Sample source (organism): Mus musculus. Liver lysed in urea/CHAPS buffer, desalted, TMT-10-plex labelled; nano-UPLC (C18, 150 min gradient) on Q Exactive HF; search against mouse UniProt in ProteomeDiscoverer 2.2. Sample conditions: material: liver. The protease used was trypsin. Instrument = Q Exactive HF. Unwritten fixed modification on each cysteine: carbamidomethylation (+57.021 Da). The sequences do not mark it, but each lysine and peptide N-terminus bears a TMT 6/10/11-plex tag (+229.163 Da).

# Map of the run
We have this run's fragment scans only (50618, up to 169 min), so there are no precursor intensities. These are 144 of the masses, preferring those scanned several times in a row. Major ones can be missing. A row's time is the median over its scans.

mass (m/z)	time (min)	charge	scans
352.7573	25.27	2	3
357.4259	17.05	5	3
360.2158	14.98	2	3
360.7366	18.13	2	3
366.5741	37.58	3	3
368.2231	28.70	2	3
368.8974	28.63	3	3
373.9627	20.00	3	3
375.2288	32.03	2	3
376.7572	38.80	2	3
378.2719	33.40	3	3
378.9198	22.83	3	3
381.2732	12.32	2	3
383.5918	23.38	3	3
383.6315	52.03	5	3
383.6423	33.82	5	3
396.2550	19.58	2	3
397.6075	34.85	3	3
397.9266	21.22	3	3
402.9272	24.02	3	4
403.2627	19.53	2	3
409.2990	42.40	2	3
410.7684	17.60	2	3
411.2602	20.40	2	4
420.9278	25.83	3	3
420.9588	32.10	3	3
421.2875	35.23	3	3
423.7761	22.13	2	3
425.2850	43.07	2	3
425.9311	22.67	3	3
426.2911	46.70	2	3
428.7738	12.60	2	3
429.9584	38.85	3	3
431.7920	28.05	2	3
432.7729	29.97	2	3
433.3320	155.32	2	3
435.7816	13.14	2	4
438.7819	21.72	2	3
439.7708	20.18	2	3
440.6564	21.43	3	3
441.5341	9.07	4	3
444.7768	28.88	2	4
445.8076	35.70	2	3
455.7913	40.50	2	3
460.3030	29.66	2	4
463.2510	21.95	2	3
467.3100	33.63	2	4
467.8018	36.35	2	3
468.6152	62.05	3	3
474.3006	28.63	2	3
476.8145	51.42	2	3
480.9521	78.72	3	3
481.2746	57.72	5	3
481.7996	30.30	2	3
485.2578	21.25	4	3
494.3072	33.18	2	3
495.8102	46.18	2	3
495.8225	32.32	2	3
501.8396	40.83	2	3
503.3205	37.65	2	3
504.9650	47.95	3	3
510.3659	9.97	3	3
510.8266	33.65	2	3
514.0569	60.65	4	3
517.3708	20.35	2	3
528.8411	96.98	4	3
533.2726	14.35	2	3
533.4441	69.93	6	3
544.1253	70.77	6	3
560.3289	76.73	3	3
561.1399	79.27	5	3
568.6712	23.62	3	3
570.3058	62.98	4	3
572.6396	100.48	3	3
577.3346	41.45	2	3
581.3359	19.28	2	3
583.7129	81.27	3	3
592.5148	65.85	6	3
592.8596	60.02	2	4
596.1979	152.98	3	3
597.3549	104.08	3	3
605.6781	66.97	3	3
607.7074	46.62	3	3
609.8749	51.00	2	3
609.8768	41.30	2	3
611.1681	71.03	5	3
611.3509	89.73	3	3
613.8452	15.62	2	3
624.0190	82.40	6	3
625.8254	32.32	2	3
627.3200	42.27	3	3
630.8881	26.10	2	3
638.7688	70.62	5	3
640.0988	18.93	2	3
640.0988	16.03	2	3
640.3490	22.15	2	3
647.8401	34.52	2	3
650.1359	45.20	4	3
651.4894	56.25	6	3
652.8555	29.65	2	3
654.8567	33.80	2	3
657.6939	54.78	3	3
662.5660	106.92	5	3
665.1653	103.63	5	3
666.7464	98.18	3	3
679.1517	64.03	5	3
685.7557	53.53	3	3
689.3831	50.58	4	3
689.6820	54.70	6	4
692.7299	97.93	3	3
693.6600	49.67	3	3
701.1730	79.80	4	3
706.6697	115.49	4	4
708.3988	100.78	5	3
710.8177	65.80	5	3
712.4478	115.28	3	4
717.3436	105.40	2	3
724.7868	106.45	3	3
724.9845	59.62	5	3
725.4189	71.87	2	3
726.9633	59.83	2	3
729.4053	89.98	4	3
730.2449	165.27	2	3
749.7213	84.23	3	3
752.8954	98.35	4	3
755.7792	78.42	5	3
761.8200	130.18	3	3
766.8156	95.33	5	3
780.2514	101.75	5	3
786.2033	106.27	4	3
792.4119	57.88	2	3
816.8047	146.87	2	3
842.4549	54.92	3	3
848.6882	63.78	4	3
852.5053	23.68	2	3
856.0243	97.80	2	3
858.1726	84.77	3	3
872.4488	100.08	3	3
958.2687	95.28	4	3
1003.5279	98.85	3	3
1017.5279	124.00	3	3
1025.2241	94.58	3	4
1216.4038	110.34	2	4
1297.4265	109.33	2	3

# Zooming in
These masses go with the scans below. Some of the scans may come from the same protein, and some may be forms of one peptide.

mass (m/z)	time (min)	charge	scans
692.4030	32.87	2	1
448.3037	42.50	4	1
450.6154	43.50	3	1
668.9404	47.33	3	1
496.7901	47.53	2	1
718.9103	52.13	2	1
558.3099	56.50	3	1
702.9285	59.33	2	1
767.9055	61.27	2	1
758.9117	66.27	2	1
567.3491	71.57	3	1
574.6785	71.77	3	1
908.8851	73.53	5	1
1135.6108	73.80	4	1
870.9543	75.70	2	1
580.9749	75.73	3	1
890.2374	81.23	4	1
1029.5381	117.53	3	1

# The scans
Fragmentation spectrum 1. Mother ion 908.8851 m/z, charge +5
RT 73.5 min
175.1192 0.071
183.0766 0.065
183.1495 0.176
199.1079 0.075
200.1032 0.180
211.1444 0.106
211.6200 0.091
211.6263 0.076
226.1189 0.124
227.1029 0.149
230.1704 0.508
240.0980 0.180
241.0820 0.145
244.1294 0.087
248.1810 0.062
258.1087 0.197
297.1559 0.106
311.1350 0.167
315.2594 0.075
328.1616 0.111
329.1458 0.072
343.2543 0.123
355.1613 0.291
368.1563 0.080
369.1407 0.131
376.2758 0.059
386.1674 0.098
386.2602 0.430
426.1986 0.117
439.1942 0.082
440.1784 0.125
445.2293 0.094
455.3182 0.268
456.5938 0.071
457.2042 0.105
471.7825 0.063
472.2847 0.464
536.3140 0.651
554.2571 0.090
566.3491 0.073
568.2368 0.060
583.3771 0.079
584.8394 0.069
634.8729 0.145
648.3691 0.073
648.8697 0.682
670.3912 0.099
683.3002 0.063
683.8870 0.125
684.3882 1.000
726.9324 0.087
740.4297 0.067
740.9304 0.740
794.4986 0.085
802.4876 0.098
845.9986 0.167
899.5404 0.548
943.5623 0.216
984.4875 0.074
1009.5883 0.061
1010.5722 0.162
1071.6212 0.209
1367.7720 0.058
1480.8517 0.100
Interpreted peaks:
int LP-CO	183.1495
int PE-CO	199.1079
int QA	200.1032
int LP	211.1444
int QP	226.1189
int PE	227.1029
intact tag	230.1704
int EQ-H2O	240.0980
int EQ	258.1087
int PQA	297.1559
int EQA-H2O	311.1350
int QAQ	328.1616
int EQA	329.1458
int PEQ	355.1613
int QEQ-H2O	368.1563
int QEQ	386.1674
int PEQA	426.1986
y4	445.2293
int PK	455.3182
int EQAQ	457.2042
b5^2	472.2847
b6^2	536.3140
int PEQAQ	554.2571
int QPK	583.3771
b7^2	584.8394
b8^2	648.8697
int PEQAQE	683.3002
b9^2	684.3882
b10^2	740.9304
int PKPLE	794.4986
y5	802.4876
b12^2	845.9986
y6	899.5404
b5	943.5623
y7-H2O	1009.5883
y7-NH3	1010.5722
b6	1071.6212
b9	1367.7720
b10	1480.8517
Best candidate: KGSPDQPQALPLPEQAQEQAQEQAQEQVQPKPLES as its M+1 isotope
P(correct): 0.80
From: Apolipoprotein A-IV (Apoa4, P06728), if the peptide is right

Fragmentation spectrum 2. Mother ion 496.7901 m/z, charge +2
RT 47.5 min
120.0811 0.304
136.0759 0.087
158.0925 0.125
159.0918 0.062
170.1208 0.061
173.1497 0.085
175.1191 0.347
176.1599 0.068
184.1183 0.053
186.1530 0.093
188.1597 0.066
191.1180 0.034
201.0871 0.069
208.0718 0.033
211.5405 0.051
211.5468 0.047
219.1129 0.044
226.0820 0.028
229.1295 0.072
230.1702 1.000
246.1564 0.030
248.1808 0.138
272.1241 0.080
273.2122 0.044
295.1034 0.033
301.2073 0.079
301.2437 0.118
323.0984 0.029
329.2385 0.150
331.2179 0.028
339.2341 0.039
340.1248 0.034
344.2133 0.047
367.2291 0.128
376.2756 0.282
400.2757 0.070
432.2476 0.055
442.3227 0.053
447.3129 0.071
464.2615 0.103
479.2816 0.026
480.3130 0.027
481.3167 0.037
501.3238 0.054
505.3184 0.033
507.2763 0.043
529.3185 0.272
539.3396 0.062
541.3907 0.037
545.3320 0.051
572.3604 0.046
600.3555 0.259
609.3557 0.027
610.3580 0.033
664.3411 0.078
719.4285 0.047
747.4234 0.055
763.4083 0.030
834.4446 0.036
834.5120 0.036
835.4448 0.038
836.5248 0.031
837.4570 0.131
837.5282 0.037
Interpreted peaks:
immonium F	120.0811
y1-NH3	158.0925
y1	175.1191
y2-NH3	229.1295
intact tag	230.1702
y2	246.1564
int AEA	272.1241
a1	301.2437
b1	329.2385
b2	400.2757
y4	464.2615
a3	501.3238
b3	529.3185
a4	572.3604
b4	600.3555
y6	664.3411
a5	719.4285
b5	747.4234
Best candidate: VAEAFAR
P(correct): 0.99
From: Glycerol-3-phosphate dehydrogenase [NAD(+)], cytoplasmic (Gpd1, P13707) (or a close relative)

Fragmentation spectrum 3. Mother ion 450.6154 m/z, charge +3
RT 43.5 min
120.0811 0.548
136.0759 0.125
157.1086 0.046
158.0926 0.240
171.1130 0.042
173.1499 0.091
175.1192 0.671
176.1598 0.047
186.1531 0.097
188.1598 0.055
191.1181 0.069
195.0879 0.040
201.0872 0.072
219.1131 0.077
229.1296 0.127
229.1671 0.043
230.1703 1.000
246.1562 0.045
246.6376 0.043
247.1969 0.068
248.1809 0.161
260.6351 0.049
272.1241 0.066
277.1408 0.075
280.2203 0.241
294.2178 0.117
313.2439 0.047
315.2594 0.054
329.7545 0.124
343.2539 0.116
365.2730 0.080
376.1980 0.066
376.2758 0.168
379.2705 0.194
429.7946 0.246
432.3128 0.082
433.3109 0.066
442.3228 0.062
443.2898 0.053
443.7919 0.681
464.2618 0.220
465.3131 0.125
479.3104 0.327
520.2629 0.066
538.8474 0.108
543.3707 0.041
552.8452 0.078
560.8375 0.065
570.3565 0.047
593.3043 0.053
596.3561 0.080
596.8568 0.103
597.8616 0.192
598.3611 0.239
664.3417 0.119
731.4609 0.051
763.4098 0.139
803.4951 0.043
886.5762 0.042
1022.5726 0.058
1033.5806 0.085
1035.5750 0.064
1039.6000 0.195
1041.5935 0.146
Compared with scan 2, the neutral mass is about 357.26 Da heavier. Recurring here: scan 2's y1, y2, y4 and y6. Moved by the same mass: that scan's b3 to 886.5762 (b4 here).
Interpreted peaks:
immonium F	120.0811
y1-H2O	157.1086
y1-NH3	158.0926
int VA	171.1130
y1	175.1192
int AF-CO	191.1181
int AE	201.0872
int AF	219.1131
y2-NH3	229.1296
intact tag	230.1703
y2	246.1562
int AEA	272.1241
b1^2	294.2178
y3-NH3	376.1980
b3^2	379.2705
b4^2	443.7919
y4	464.2618
b5^2	479.3104
b6^2	552.8452
y5	593.3043
y6	664.3417
y7	763.4098
b4	886.5762
Best candidate: KVAEAFAR
P(correct): 0.99
From: Glycerol-3-phosphate dehydrogenase [NAD(+)], cytoplasmic (Gpd1, P13707)

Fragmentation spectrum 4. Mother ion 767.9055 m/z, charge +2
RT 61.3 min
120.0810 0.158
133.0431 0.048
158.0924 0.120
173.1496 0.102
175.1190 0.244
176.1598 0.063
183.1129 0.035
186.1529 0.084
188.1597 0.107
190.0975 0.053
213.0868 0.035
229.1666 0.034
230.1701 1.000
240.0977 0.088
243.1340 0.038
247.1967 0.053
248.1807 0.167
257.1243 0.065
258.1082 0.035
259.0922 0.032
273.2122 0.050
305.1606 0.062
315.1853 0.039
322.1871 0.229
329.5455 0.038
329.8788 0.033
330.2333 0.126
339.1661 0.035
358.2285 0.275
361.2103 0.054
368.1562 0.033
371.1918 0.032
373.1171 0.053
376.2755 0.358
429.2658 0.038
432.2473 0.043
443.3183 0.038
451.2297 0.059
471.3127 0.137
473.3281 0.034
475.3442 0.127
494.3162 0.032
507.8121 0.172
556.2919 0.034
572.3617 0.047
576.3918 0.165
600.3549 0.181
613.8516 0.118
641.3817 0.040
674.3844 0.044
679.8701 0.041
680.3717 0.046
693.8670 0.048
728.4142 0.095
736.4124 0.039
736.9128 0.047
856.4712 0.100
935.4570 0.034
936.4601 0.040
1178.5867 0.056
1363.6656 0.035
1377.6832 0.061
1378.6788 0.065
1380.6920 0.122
Interpreted peaks:
immonium F	120.0810
y1-NH3	158.0924
y1	175.1190
intact tag	230.1701
y2-NH3	305.1606
y2	322.1871
a1	330.2333
b1	358.2285
int LEQ	371.1918
a2	443.3183
y3	451.2297
b2	471.3127
a3	572.3617
b3	600.3549
b4	728.4142
b5	856.4712
y7	935.4570
y7 13C	936.4601
Best candidate: QLEQQVEEFR
P(correct): 0.99
From: Apolipoprotein A-IV (Apoa4, P06728)

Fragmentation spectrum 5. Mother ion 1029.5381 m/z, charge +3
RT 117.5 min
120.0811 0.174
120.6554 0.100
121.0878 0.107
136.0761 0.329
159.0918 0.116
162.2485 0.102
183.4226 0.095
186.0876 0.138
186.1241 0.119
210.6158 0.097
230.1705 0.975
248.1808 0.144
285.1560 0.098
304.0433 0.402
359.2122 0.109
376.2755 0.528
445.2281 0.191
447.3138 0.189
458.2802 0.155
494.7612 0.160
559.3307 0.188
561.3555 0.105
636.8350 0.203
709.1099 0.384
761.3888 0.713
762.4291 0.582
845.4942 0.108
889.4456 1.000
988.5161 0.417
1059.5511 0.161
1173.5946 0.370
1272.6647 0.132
Interpreted peaks:
immonium F	120.0811
immonium Y	136.0761
immonium W	159.0918
int AN	186.0876
intact tag	230.1705
int VAN	285.1560
b1	359.2122
y1	376.2755
y2	447.3138
b2	458.2802
b3	559.3307
y3	561.3555
b5	761.3888
y5	762.4291
b6	889.4456
b7	988.5161
b8	1059.5511
b9	1173.5946
b10	1272.6647
Best candidate: EVTSDQVANVVWDYFTQLSNNAK
P(correct): 0.99
From: Apolipoprotein A-IV (Apoa4, P06728)

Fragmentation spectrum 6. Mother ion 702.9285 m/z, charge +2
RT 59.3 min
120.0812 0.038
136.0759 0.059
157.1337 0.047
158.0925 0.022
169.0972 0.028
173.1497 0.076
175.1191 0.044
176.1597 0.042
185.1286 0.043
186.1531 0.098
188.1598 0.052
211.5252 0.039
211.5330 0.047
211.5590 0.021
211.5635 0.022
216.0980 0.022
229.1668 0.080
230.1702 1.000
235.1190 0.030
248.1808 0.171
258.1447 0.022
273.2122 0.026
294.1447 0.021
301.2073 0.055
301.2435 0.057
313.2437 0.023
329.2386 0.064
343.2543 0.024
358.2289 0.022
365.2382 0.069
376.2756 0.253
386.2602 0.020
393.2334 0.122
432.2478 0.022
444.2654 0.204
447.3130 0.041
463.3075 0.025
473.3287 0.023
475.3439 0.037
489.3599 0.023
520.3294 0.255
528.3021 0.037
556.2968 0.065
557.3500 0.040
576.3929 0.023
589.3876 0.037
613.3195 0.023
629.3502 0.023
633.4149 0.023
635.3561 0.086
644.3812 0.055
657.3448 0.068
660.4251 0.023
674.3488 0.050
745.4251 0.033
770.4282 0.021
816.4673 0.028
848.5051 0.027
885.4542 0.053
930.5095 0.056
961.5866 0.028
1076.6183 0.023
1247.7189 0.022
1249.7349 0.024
Interpreted peaks:
intact tag	230.1702
a1	301.2435
b1	329.2386
y1	376.2756
b2	444.2654
y2	475.3439
b3	557.3500
y3	589.3876
b4	644.3812
y4	660.4251
b5	745.4251
b6	816.4673
y6	848.5051
b7	930.5095
y7	961.5866
y8	1076.6183
Best candidate: VDLSTANVK
P(correct): 0.99
From: Small ribosomal subunit protein mS31 (Mrps31, Q61733)

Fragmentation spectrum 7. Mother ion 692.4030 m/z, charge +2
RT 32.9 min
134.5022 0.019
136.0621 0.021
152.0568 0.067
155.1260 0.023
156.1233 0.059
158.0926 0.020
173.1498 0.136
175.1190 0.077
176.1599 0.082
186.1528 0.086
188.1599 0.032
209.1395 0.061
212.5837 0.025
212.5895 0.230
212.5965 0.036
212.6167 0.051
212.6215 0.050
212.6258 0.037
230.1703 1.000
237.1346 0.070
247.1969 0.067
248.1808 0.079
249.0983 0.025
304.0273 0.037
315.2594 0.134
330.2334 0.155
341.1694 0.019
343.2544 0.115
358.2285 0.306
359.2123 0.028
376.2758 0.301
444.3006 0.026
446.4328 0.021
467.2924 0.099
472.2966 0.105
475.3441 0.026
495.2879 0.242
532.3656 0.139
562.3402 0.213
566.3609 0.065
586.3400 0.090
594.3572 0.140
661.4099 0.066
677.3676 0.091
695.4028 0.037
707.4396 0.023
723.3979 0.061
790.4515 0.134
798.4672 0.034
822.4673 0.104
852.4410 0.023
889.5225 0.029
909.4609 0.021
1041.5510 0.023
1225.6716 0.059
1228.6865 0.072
Interpreted peaks:
intact tag	230.1703
a1	315.2594
b1	343.2544
y1	376.2758
a2	444.3006
b2	472.2966
y2	475.3441
y3	532.3656
b3	586.3400
y4	661.4099
a4	695.4028
b4	723.3979
y5	798.4672
b5	852.4410
b6	909.4609
y7	1041.5510
Best candidate: IENHEGVK
P(correct): 0.99
From: Pyruvate kinase PKLR (Pklr, P53657)

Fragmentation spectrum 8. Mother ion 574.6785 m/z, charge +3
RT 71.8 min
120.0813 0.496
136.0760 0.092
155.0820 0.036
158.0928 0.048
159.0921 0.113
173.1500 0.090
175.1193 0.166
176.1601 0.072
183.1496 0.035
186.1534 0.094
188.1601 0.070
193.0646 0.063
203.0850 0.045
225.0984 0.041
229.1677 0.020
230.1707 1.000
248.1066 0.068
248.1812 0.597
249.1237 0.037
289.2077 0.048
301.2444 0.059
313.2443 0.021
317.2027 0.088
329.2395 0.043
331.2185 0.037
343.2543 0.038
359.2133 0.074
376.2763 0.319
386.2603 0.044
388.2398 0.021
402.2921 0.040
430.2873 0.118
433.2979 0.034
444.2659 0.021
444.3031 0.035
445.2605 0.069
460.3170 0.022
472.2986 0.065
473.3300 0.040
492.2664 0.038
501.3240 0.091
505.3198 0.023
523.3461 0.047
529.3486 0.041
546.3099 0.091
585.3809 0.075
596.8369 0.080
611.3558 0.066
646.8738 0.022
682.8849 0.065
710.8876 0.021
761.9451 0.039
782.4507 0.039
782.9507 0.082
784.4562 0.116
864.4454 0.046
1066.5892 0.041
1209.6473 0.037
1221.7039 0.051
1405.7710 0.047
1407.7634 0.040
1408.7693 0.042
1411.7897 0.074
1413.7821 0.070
Interpreted peaks: no assignments
Best candidate: not identified

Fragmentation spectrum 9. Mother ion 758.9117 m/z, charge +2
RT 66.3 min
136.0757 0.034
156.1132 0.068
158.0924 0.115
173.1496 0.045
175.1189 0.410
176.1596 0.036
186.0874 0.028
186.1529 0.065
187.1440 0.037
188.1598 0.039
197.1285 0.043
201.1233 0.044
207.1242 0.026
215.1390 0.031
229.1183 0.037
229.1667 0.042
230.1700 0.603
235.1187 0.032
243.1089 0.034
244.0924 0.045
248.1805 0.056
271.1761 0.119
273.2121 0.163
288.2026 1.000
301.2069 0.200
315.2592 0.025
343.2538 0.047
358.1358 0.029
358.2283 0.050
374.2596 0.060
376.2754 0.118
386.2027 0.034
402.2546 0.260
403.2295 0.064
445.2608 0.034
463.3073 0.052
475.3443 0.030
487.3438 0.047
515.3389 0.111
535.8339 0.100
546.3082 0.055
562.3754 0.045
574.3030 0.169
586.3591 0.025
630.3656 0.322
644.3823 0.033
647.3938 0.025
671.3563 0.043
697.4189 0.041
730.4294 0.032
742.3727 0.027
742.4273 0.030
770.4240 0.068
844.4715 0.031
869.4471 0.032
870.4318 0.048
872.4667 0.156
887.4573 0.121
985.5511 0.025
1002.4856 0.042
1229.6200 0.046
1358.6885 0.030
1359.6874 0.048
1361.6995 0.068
Interpreted peaks:
y1-NH3	158.0924
y1	175.1189
int TI-CO	187.1440
int TI-H2O	197.1285
int ID-CO	201.1233
int TI	215.1390
int ID	229.1183
intact tag	230.1700
int QN	243.1089
int DQ	244.0924
y2-NH3	271.1761
a1	273.2121
y2	288.2026
b1	301.2069
int DQN	358.1358
a2	374.2596
y3-NH3	386.2027
b2	402.2546
y3	403.2295
a3	487.3438
b3	515.3389
b4	630.3656
y6-NH3	742.3727
a6	844.4715
y7-H2O	869.4471
y7-NH3	870.4318
b6	872.4667
y7	887.4573
b7	985.5511
y8	1002.4856
b9	1229.6200
Best candidate: ATIDQNLEDLR
P(correct): 0.99
From: Apolipoprotein A-IV (Apoa4, P06728)

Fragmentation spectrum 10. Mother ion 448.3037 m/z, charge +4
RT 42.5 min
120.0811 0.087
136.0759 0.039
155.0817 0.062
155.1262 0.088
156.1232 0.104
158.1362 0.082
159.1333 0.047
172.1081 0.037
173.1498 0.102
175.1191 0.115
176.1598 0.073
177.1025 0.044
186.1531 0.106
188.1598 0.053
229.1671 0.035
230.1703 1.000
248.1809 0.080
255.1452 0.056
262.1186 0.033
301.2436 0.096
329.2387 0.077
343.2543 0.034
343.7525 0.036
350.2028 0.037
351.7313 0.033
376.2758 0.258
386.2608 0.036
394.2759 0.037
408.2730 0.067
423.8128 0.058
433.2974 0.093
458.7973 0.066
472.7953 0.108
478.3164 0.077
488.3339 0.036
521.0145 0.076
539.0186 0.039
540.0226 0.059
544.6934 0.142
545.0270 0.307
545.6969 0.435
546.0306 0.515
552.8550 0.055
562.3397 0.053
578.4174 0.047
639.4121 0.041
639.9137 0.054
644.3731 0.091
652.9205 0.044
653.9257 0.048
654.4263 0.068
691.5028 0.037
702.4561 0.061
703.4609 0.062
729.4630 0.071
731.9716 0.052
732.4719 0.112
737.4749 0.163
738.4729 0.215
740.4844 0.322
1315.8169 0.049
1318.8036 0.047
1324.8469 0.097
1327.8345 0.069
Interpreted peaks:
intact tag	230.1703
a1	301.2436
b1	329.2387
b2^2	343.7525
y1	376.2758
b3^2	408.2730
y3^2	423.8128
b4^2	472.7953
y4^2	488.3339
y5^2	552.8550
Best candidate: VKEEIKK
P(correct): 0.90
From: Apolipoprotein A-IV (Apoa4, P06728)

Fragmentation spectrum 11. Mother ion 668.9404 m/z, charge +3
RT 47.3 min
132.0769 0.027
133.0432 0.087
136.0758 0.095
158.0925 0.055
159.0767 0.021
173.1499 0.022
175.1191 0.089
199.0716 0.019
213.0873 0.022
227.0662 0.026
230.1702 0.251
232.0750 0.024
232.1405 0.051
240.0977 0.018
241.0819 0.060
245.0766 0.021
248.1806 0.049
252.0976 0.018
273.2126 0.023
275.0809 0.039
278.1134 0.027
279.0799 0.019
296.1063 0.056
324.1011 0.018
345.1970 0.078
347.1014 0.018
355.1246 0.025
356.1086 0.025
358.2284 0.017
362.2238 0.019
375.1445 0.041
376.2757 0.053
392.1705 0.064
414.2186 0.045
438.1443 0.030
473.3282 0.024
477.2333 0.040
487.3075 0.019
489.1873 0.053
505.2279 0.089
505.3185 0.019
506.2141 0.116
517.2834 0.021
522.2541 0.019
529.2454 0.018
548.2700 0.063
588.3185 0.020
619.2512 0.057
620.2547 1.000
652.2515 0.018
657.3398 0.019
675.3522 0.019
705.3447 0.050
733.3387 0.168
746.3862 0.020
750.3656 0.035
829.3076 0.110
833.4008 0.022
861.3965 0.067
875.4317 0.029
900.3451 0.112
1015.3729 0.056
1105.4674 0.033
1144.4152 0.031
Interpreted peaks:
immonium C(cam)	133.0432
immonium Y	136.0758
y1-NH3	158.0925
y1	175.1191
int ED-H2O	227.0662
intact tag	230.1702
int AC	232.0750
y2	232.1405
int ED	245.0766
int NC	275.0809
int YN	278.1134
int CY-CO	296.1063
int CY	324.1011
b1	345.1970
int DAC	347.1014
y3-NH3	375.1445
y3	392.1705
int CYN	438.1443
a2	477.2333
y4-NH3	489.1873
b2	505.2279
y4	506.2141
b3	620.2547
y5-NH3	652.2515
a4	705.3447
b4	733.3387
y6	829.3076
a5	833.4008
b5	861.3965
y7	900.3451
y8	1015.3729
b7	1105.4674
y9	1144.4152
Best candidate: DCDLQEDACYNCGR
P(correct): 0.99
From: Isoform 2 of CCHC-type zinc finger nucleic acid binding protein (Cnbp, P53996-2) (or a close relative)

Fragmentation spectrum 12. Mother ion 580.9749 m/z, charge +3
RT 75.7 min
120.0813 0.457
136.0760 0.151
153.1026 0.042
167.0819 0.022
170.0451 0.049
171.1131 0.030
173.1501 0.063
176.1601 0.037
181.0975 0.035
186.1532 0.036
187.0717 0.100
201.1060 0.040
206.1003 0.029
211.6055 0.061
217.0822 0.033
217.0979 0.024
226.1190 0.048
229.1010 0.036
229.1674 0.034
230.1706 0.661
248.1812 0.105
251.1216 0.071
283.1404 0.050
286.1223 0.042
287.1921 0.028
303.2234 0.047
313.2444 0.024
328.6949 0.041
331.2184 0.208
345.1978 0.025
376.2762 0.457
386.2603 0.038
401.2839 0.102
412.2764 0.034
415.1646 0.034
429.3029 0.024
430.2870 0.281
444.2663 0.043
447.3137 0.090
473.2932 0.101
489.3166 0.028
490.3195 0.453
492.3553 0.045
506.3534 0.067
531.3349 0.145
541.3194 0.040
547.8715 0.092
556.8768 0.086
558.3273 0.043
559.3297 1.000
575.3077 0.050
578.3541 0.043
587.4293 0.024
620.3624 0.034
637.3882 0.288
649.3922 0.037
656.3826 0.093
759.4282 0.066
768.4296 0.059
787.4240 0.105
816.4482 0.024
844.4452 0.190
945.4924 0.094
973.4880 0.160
Interpreted peaks:
immonium F	120.0813
int GE	187.0717
int PM-CO	201.1060
int PM	229.1010
intact tag	230.1706
int PMG	286.1223
a1	303.2234
b1	331.2184
y1	376.2762
b2-H2O	412.2764
int EPMG	415.1646
b2	430.2870
y2-NH3	473.2932
y2	490.3195
a3	531.3349
b3-H2O	541.3194
b3	559.3297
y3-NH3	620.3624
y3	637.3882
b4	656.3826
a5	759.4282
y4	768.4296
b5	787.4240
a6	816.4482
b6	844.4452
a7	945.4924
b7	973.4880
Best candidate: TVEPMGEMFNK
P(correct): 0.99
From: Apolipoprotein A-IV (Apoa4, P06728)

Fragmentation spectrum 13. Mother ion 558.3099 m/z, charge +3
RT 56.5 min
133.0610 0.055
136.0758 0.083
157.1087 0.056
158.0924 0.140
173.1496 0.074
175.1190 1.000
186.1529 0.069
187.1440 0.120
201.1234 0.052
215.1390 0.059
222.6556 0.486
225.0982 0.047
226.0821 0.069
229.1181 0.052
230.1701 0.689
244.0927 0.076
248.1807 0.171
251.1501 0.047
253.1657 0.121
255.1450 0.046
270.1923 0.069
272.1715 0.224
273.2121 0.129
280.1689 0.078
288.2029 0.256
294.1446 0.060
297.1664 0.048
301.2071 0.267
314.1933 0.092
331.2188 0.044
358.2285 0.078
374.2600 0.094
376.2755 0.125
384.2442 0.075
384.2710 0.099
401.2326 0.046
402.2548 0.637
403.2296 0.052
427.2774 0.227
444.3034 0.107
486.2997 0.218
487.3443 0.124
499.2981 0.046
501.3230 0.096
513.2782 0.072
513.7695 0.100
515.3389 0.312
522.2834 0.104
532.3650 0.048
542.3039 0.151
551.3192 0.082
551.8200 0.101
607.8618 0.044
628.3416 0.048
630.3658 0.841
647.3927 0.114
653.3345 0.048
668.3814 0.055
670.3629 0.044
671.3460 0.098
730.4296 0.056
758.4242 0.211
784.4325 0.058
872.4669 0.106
Relative to scan 9, the neutral mass is about 156.10 Da heavier. Shared peaks include that scan's b1, b2, b3, b4, b6 and y1. Moved by the same mass: scan 9's y2 to 444.3034 (y3 here).
Interpreted peaks:
y1-H2O	157.1087
y1-NH3	158.0924
y1	175.1190
int TI-CO	187.1440
int ID-CO	201.1234
int TI	215.1390
y3^2	222.6556
int ID	229.1181
intact tag	230.1701
int DQ	244.0927
int LR	270.1923
a1	273.2121
y4^2	280.1689
b1	301.2071
y2-NH3	314.1933
y2	331.2188
a2	374.2600
b2-H2O	384.2442
y6^2	401.2326
b2	402.2548
y3-NH3	427.2774
y3	444.3034
a3	487.3443
y8-H2O^2	513.2782
y8-NH3^2	513.7695
b3	515.3389
y8^2	522.2834
y4-NH3	542.3039
b4	630.3658
y5-H2O	670.3629
y5-NH3	671.3460
a5	730.4296
b5	758.4242
y6-NH3	784.4325
b6	872.4669
Best candidate: ATIDQNLEDLRR
P(correct): 0.99
From: Apolipoprotein A-IV (Apoa4, P06728)

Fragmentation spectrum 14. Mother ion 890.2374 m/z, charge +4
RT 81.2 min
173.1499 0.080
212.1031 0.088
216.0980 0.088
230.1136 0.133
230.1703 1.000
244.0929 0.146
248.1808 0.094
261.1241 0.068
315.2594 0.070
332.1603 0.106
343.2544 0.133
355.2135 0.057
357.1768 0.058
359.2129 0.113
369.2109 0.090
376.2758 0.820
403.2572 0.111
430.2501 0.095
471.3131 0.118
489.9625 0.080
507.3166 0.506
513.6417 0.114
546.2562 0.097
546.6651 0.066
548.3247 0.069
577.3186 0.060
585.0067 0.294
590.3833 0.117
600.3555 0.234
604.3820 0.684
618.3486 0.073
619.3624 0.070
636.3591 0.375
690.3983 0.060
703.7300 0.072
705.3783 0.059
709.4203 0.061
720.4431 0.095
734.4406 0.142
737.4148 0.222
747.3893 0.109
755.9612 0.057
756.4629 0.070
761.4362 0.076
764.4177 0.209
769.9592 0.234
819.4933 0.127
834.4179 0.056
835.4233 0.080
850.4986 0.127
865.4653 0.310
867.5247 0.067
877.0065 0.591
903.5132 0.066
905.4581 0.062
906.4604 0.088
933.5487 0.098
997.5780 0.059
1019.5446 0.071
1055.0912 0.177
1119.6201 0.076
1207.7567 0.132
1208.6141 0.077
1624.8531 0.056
Interpreted peaks:
int TQ-H2O	212.1031
int NT	216.0980
int TQ	230.1136
intact tag	230.1703
int QD	244.0929
int PY	261.1241
a1	315.2594
int PYA	332.1603
b1	343.2544
int DLQ	357.1768
b4^2	369.2109
y1	376.2758
b6^3	403.2572
b2	471.3131
b8^3	489.9625
y2	507.3166
b9^3	513.6417
int PYAVD	546.2562
b10^3	546.6651
b11^3	585.0067
b3	600.3555
b6^2	604.3820
y3-H2O	618.3486
y3	636.3591
b14^3	703.7300
a4	709.4203
b8^2	734.4406
b4	737.4148
y4-NH3	747.3893
y4	764.4177
b9^2	769.9592
b10^2	819.4933
b5	850.4986
y5	865.4653
b11^2	877.0065
b12^2	933.5487
b13^2	997.5780
b14^2	1055.0912
b6	1207.7567
y8	1208.6141
Best candidate: LQEHLKPYAVDLQDQINTQTQEMK
P(correct): 0.99
From: Apolipoprotein A-IV (Apoa4, P06728)
Further peaks fit a co-eluting peptide: EAFQEALAAAGDK, 2+, precursor 889.99. Ions: b2 430.2501, y3 548.3247, b3 577.3186, y4 619.3624, y5 690.3983, b4 705.3783, y6 761.4362, b5 834.4179, b6 905.4581

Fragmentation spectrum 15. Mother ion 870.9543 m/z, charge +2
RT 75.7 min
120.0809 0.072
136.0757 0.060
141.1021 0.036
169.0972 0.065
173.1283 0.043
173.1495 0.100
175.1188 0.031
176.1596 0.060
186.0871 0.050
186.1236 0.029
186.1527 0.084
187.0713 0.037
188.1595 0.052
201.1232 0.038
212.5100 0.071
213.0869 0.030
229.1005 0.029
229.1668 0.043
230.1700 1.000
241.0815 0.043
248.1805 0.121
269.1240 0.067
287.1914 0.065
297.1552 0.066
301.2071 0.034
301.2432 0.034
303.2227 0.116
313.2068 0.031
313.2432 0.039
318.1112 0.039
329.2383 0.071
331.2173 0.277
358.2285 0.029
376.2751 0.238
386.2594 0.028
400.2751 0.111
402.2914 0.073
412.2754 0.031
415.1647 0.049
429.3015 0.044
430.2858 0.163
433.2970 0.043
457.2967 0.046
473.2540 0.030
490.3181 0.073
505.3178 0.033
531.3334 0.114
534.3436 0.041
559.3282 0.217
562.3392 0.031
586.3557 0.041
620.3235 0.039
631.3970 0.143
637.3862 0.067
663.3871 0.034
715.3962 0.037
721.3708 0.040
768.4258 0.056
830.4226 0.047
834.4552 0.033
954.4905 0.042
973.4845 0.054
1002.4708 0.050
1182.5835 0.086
Same neutral mass as scan 12, at another charge and at about the same time. The peaks in common include that scan's b1, b2, b3, b7, y1, y2, y3 and y4.
Interpreted peaks:
immonium F	120.0809
intact tag	230.1700
a1	303.2227
int MGE	318.1112
b1	331.2173
y1	376.2751
a2	402.2914
b2-H2O	412.2754
int EPMG	415.1647
b2	430.2858
y2	490.3181
a3	531.3334
b3	559.3282
y3	637.3862
y4	768.4258
y6	954.4905
b7	973.4845
y8	1182.5835
Best candidate: TVEPMGEMFNK
P(correct): 0.99
From: Apolipoprotein A-IV (Apoa4, P06728)

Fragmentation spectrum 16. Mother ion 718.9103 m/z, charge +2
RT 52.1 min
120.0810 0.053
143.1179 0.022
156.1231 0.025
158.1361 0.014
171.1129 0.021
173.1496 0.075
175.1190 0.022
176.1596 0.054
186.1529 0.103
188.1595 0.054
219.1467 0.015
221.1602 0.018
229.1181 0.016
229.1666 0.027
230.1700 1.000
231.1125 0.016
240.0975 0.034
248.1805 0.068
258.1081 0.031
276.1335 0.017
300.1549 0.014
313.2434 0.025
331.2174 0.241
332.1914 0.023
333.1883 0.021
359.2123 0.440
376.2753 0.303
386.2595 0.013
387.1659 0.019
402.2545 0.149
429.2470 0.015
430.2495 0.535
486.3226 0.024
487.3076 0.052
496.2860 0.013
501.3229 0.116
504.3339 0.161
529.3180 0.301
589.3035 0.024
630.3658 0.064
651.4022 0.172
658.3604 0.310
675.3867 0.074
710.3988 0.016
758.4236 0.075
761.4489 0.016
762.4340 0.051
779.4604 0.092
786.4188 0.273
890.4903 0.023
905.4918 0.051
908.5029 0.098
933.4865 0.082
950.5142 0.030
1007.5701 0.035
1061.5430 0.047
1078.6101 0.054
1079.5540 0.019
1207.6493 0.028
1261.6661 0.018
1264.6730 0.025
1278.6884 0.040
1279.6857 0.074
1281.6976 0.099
Interpreted peaks:
immonium F	120.0810
int AV-CO	143.1179
int AV	171.1129
int VE	229.1181
intact tag	230.1700
int EQ-H2O	240.0975
int EQ	258.1081
int QF	276.1335
int AVE	300.1549
a1	331.2174
b1	359.2123
y1	376.2753
a2	402.2545
b2	430.2495
y2-H2O	486.3226
y2-NH3	487.3076
a3	501.3229
y2	504.3339
b3	529.3180
a4	630.3658
y3	651.4022
b4	658.3604
p-NH3^2	710.3988
a5	758.4236
y4-H2O	761.4489
y4-NH3	762.4340
y4	779.4604
b5	786.4188
y5-H2O	890.4903
a6	905.4918
y5	908.5029
b6	933.4865
y6	1007.5701
b7	1061.5430
y7	1078.6101
Best candidate: EAVEQFQK
P(correct): 0.99
From: Apolipoprotein A-IV (Apoa4, P06728)

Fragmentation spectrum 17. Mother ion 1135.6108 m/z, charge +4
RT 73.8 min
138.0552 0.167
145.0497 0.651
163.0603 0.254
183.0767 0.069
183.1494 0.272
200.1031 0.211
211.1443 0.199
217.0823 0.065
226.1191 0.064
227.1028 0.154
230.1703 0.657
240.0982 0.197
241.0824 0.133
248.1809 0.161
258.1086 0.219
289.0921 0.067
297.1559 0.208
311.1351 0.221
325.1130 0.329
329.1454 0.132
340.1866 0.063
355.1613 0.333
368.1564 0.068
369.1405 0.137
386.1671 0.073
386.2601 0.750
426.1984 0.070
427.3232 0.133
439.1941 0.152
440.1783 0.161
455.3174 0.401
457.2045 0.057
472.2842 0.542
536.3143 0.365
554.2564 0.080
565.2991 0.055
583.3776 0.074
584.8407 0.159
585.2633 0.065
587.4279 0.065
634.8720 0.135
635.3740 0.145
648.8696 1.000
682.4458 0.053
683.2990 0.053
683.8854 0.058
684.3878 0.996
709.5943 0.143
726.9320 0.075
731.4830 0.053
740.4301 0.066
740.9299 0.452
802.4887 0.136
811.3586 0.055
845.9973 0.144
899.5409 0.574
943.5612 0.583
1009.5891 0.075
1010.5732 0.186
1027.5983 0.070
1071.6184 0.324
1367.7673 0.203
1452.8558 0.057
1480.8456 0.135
Interpreted peaks:
int LP-CO	183.1494
int QA	200.1031
int LP	211.1443
y2-H2O	217.0823
int QP	226.1191
int PE	227.1028
intact tag	230.1703
int EQ-H2O	240.0982
int EQ	258.1086
int PQA	297.1559
int EQA-H2O	311.1351
int EQA	329.1454
int LPE	340.1866
int PEQ	355.1613
int QEQ-H2O	368.1564
int QEQ	386.1671
int PEQA	426.1984
int PK-CO	427.3232
int PK	455.3174
int EQAQ	457.2045
b5^2	472.2842
b6^2	536.3143
int PEQAQ	554.2564
int PLPEQ	565.2991
int QPK	583.3776
b7^2	584.8407
b1	587.4279
b8^2	648.8696
int VQPK	682.4458
int PEQAQE	683.2990
b9^2	684.3878
b3	731.4830
b10^2	740.9299
y5	802.4887
b12^2	845.9973
y6	899.5409
b5	943.5612
y7-H2O	1009.5891
y7-NH3	1010.5732
y7	1027.5983
b6	1071.6184
b9	1367.7673
a10	1452.8558
b10	1480.8456
Best candidate: KGSPDQPQALPLPEQAQEQAQEQAQEQVQPKPLES
P(correct): 0.90
From: Apolipoprotein A-IV (Apoa4, P06728)

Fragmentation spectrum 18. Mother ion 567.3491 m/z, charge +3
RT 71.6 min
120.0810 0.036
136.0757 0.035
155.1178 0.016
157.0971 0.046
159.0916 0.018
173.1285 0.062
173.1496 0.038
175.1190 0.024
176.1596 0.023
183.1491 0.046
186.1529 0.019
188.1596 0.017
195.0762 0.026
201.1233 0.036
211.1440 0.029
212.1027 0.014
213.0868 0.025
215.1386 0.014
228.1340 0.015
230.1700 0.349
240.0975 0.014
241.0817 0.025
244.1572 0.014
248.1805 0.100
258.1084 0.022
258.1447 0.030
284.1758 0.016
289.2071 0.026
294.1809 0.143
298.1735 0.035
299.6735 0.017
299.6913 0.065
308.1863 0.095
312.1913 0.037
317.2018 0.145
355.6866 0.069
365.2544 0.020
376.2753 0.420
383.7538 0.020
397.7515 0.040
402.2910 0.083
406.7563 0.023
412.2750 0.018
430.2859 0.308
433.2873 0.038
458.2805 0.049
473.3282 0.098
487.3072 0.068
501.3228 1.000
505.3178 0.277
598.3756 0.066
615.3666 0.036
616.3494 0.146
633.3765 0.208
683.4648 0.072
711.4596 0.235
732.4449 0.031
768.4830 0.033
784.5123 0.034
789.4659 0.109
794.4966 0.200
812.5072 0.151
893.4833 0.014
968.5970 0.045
Interpreted peaks:
int VG	157.0971
int TV-CO	173.1285
int PL-CO	183.1491
int TV	201.1233
int PL	211.1440
int LT	215.1386
int VQ	228.1340
intact tag	230.1700
int QE-H2O	240.0975
y2-H2O^2	244.1572
int QE	258.1084
int TVG	258.1447
a1	289.2071
int PLT-H2O	294.1809
y3-H2O^2	308.1863
int PLT	312.1913
b1	317.2018
y1	376.2753
a2	402.2910
b2-H2O	412.2750
b2	430.2859
a3	473.3282
y2-H2O	487.3072
b3	501.3228
y2	505.3178
b4	598.3756
y3-H2O	615.3666
y3-NH3	616.3494
y3	633.3765
a5	683.4648
b5	711.4596
y4	732.4449
a6	784.5123
y5	789.4659
b6-H2O	794.4966
b6	812.5072
b8	968.5970
Best candidate: SLAPLTVGVQEK
P(correct): 0.99
From: Apolipoprotein A-IV (Apoa4, P06728)

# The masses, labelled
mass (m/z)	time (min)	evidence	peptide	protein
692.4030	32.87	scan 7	IENHEGVK	Pklr
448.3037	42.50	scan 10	VKEEIKK	Apoa4
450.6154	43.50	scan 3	KVAEAFAR	Gpd1
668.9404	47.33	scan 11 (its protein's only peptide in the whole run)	DCDLQEDACYNCGR	Cnbp (or a close relative) (rests on one peptide)
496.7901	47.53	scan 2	VAEAFAR	Gpd1 (or a close relative)
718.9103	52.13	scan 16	EAVEQFQK	Apoa4
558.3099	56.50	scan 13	ATIDQNLEDLRR	Apoa4
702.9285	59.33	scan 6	VDLSTANVK	Mrps31
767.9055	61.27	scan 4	QLEQQVEEFR	Apoa4
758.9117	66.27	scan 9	ATIDQNLEDLR	Apoa4
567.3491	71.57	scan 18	SLAPLTVGVQEK	Apoa4
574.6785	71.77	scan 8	no label	-
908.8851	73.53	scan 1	KGSPDQPQALPLPEQAQEQAQEQAQEQVQPKPLES as its M+1 isotope (uncertain)	Apoa4, if the peptide is right
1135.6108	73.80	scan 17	KGSPDQPQALPLPEQAQEQAQEQAQEQVQPKPLES	Apoa4
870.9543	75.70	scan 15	TVEPMGEMFNK	Apoa4
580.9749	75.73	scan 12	TVEPMGEMFNK	Apoa4
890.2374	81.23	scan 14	LQEHLKPYAVDLQDQINTQTQEMK	Apoa4
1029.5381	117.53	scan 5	EVTSDQVANVVWDYFTQLSNNAK	Apoa4

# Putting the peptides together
- Scans 2 and 3: 2 peptides of Glycerol-3-phosphate dehydrogenase [NAD(+)], cytoplasmic (Gpd1, P13707). These scans cover residues 272-279 of its 349 residues. 1 of the peptides could also come from a close relative.
- Scans 4, 5, 9, 10, 12, 13, 14, 15, 16, 17 and 18: 10 peptides of Apolipoprotein A-IV (Apoa4, P06728). These scans cover residues 21-51, 98-104, 131-154, 210-233, 295-304, 306-316 and 361-395 of its 395 residues. Scan 1 may belong here too.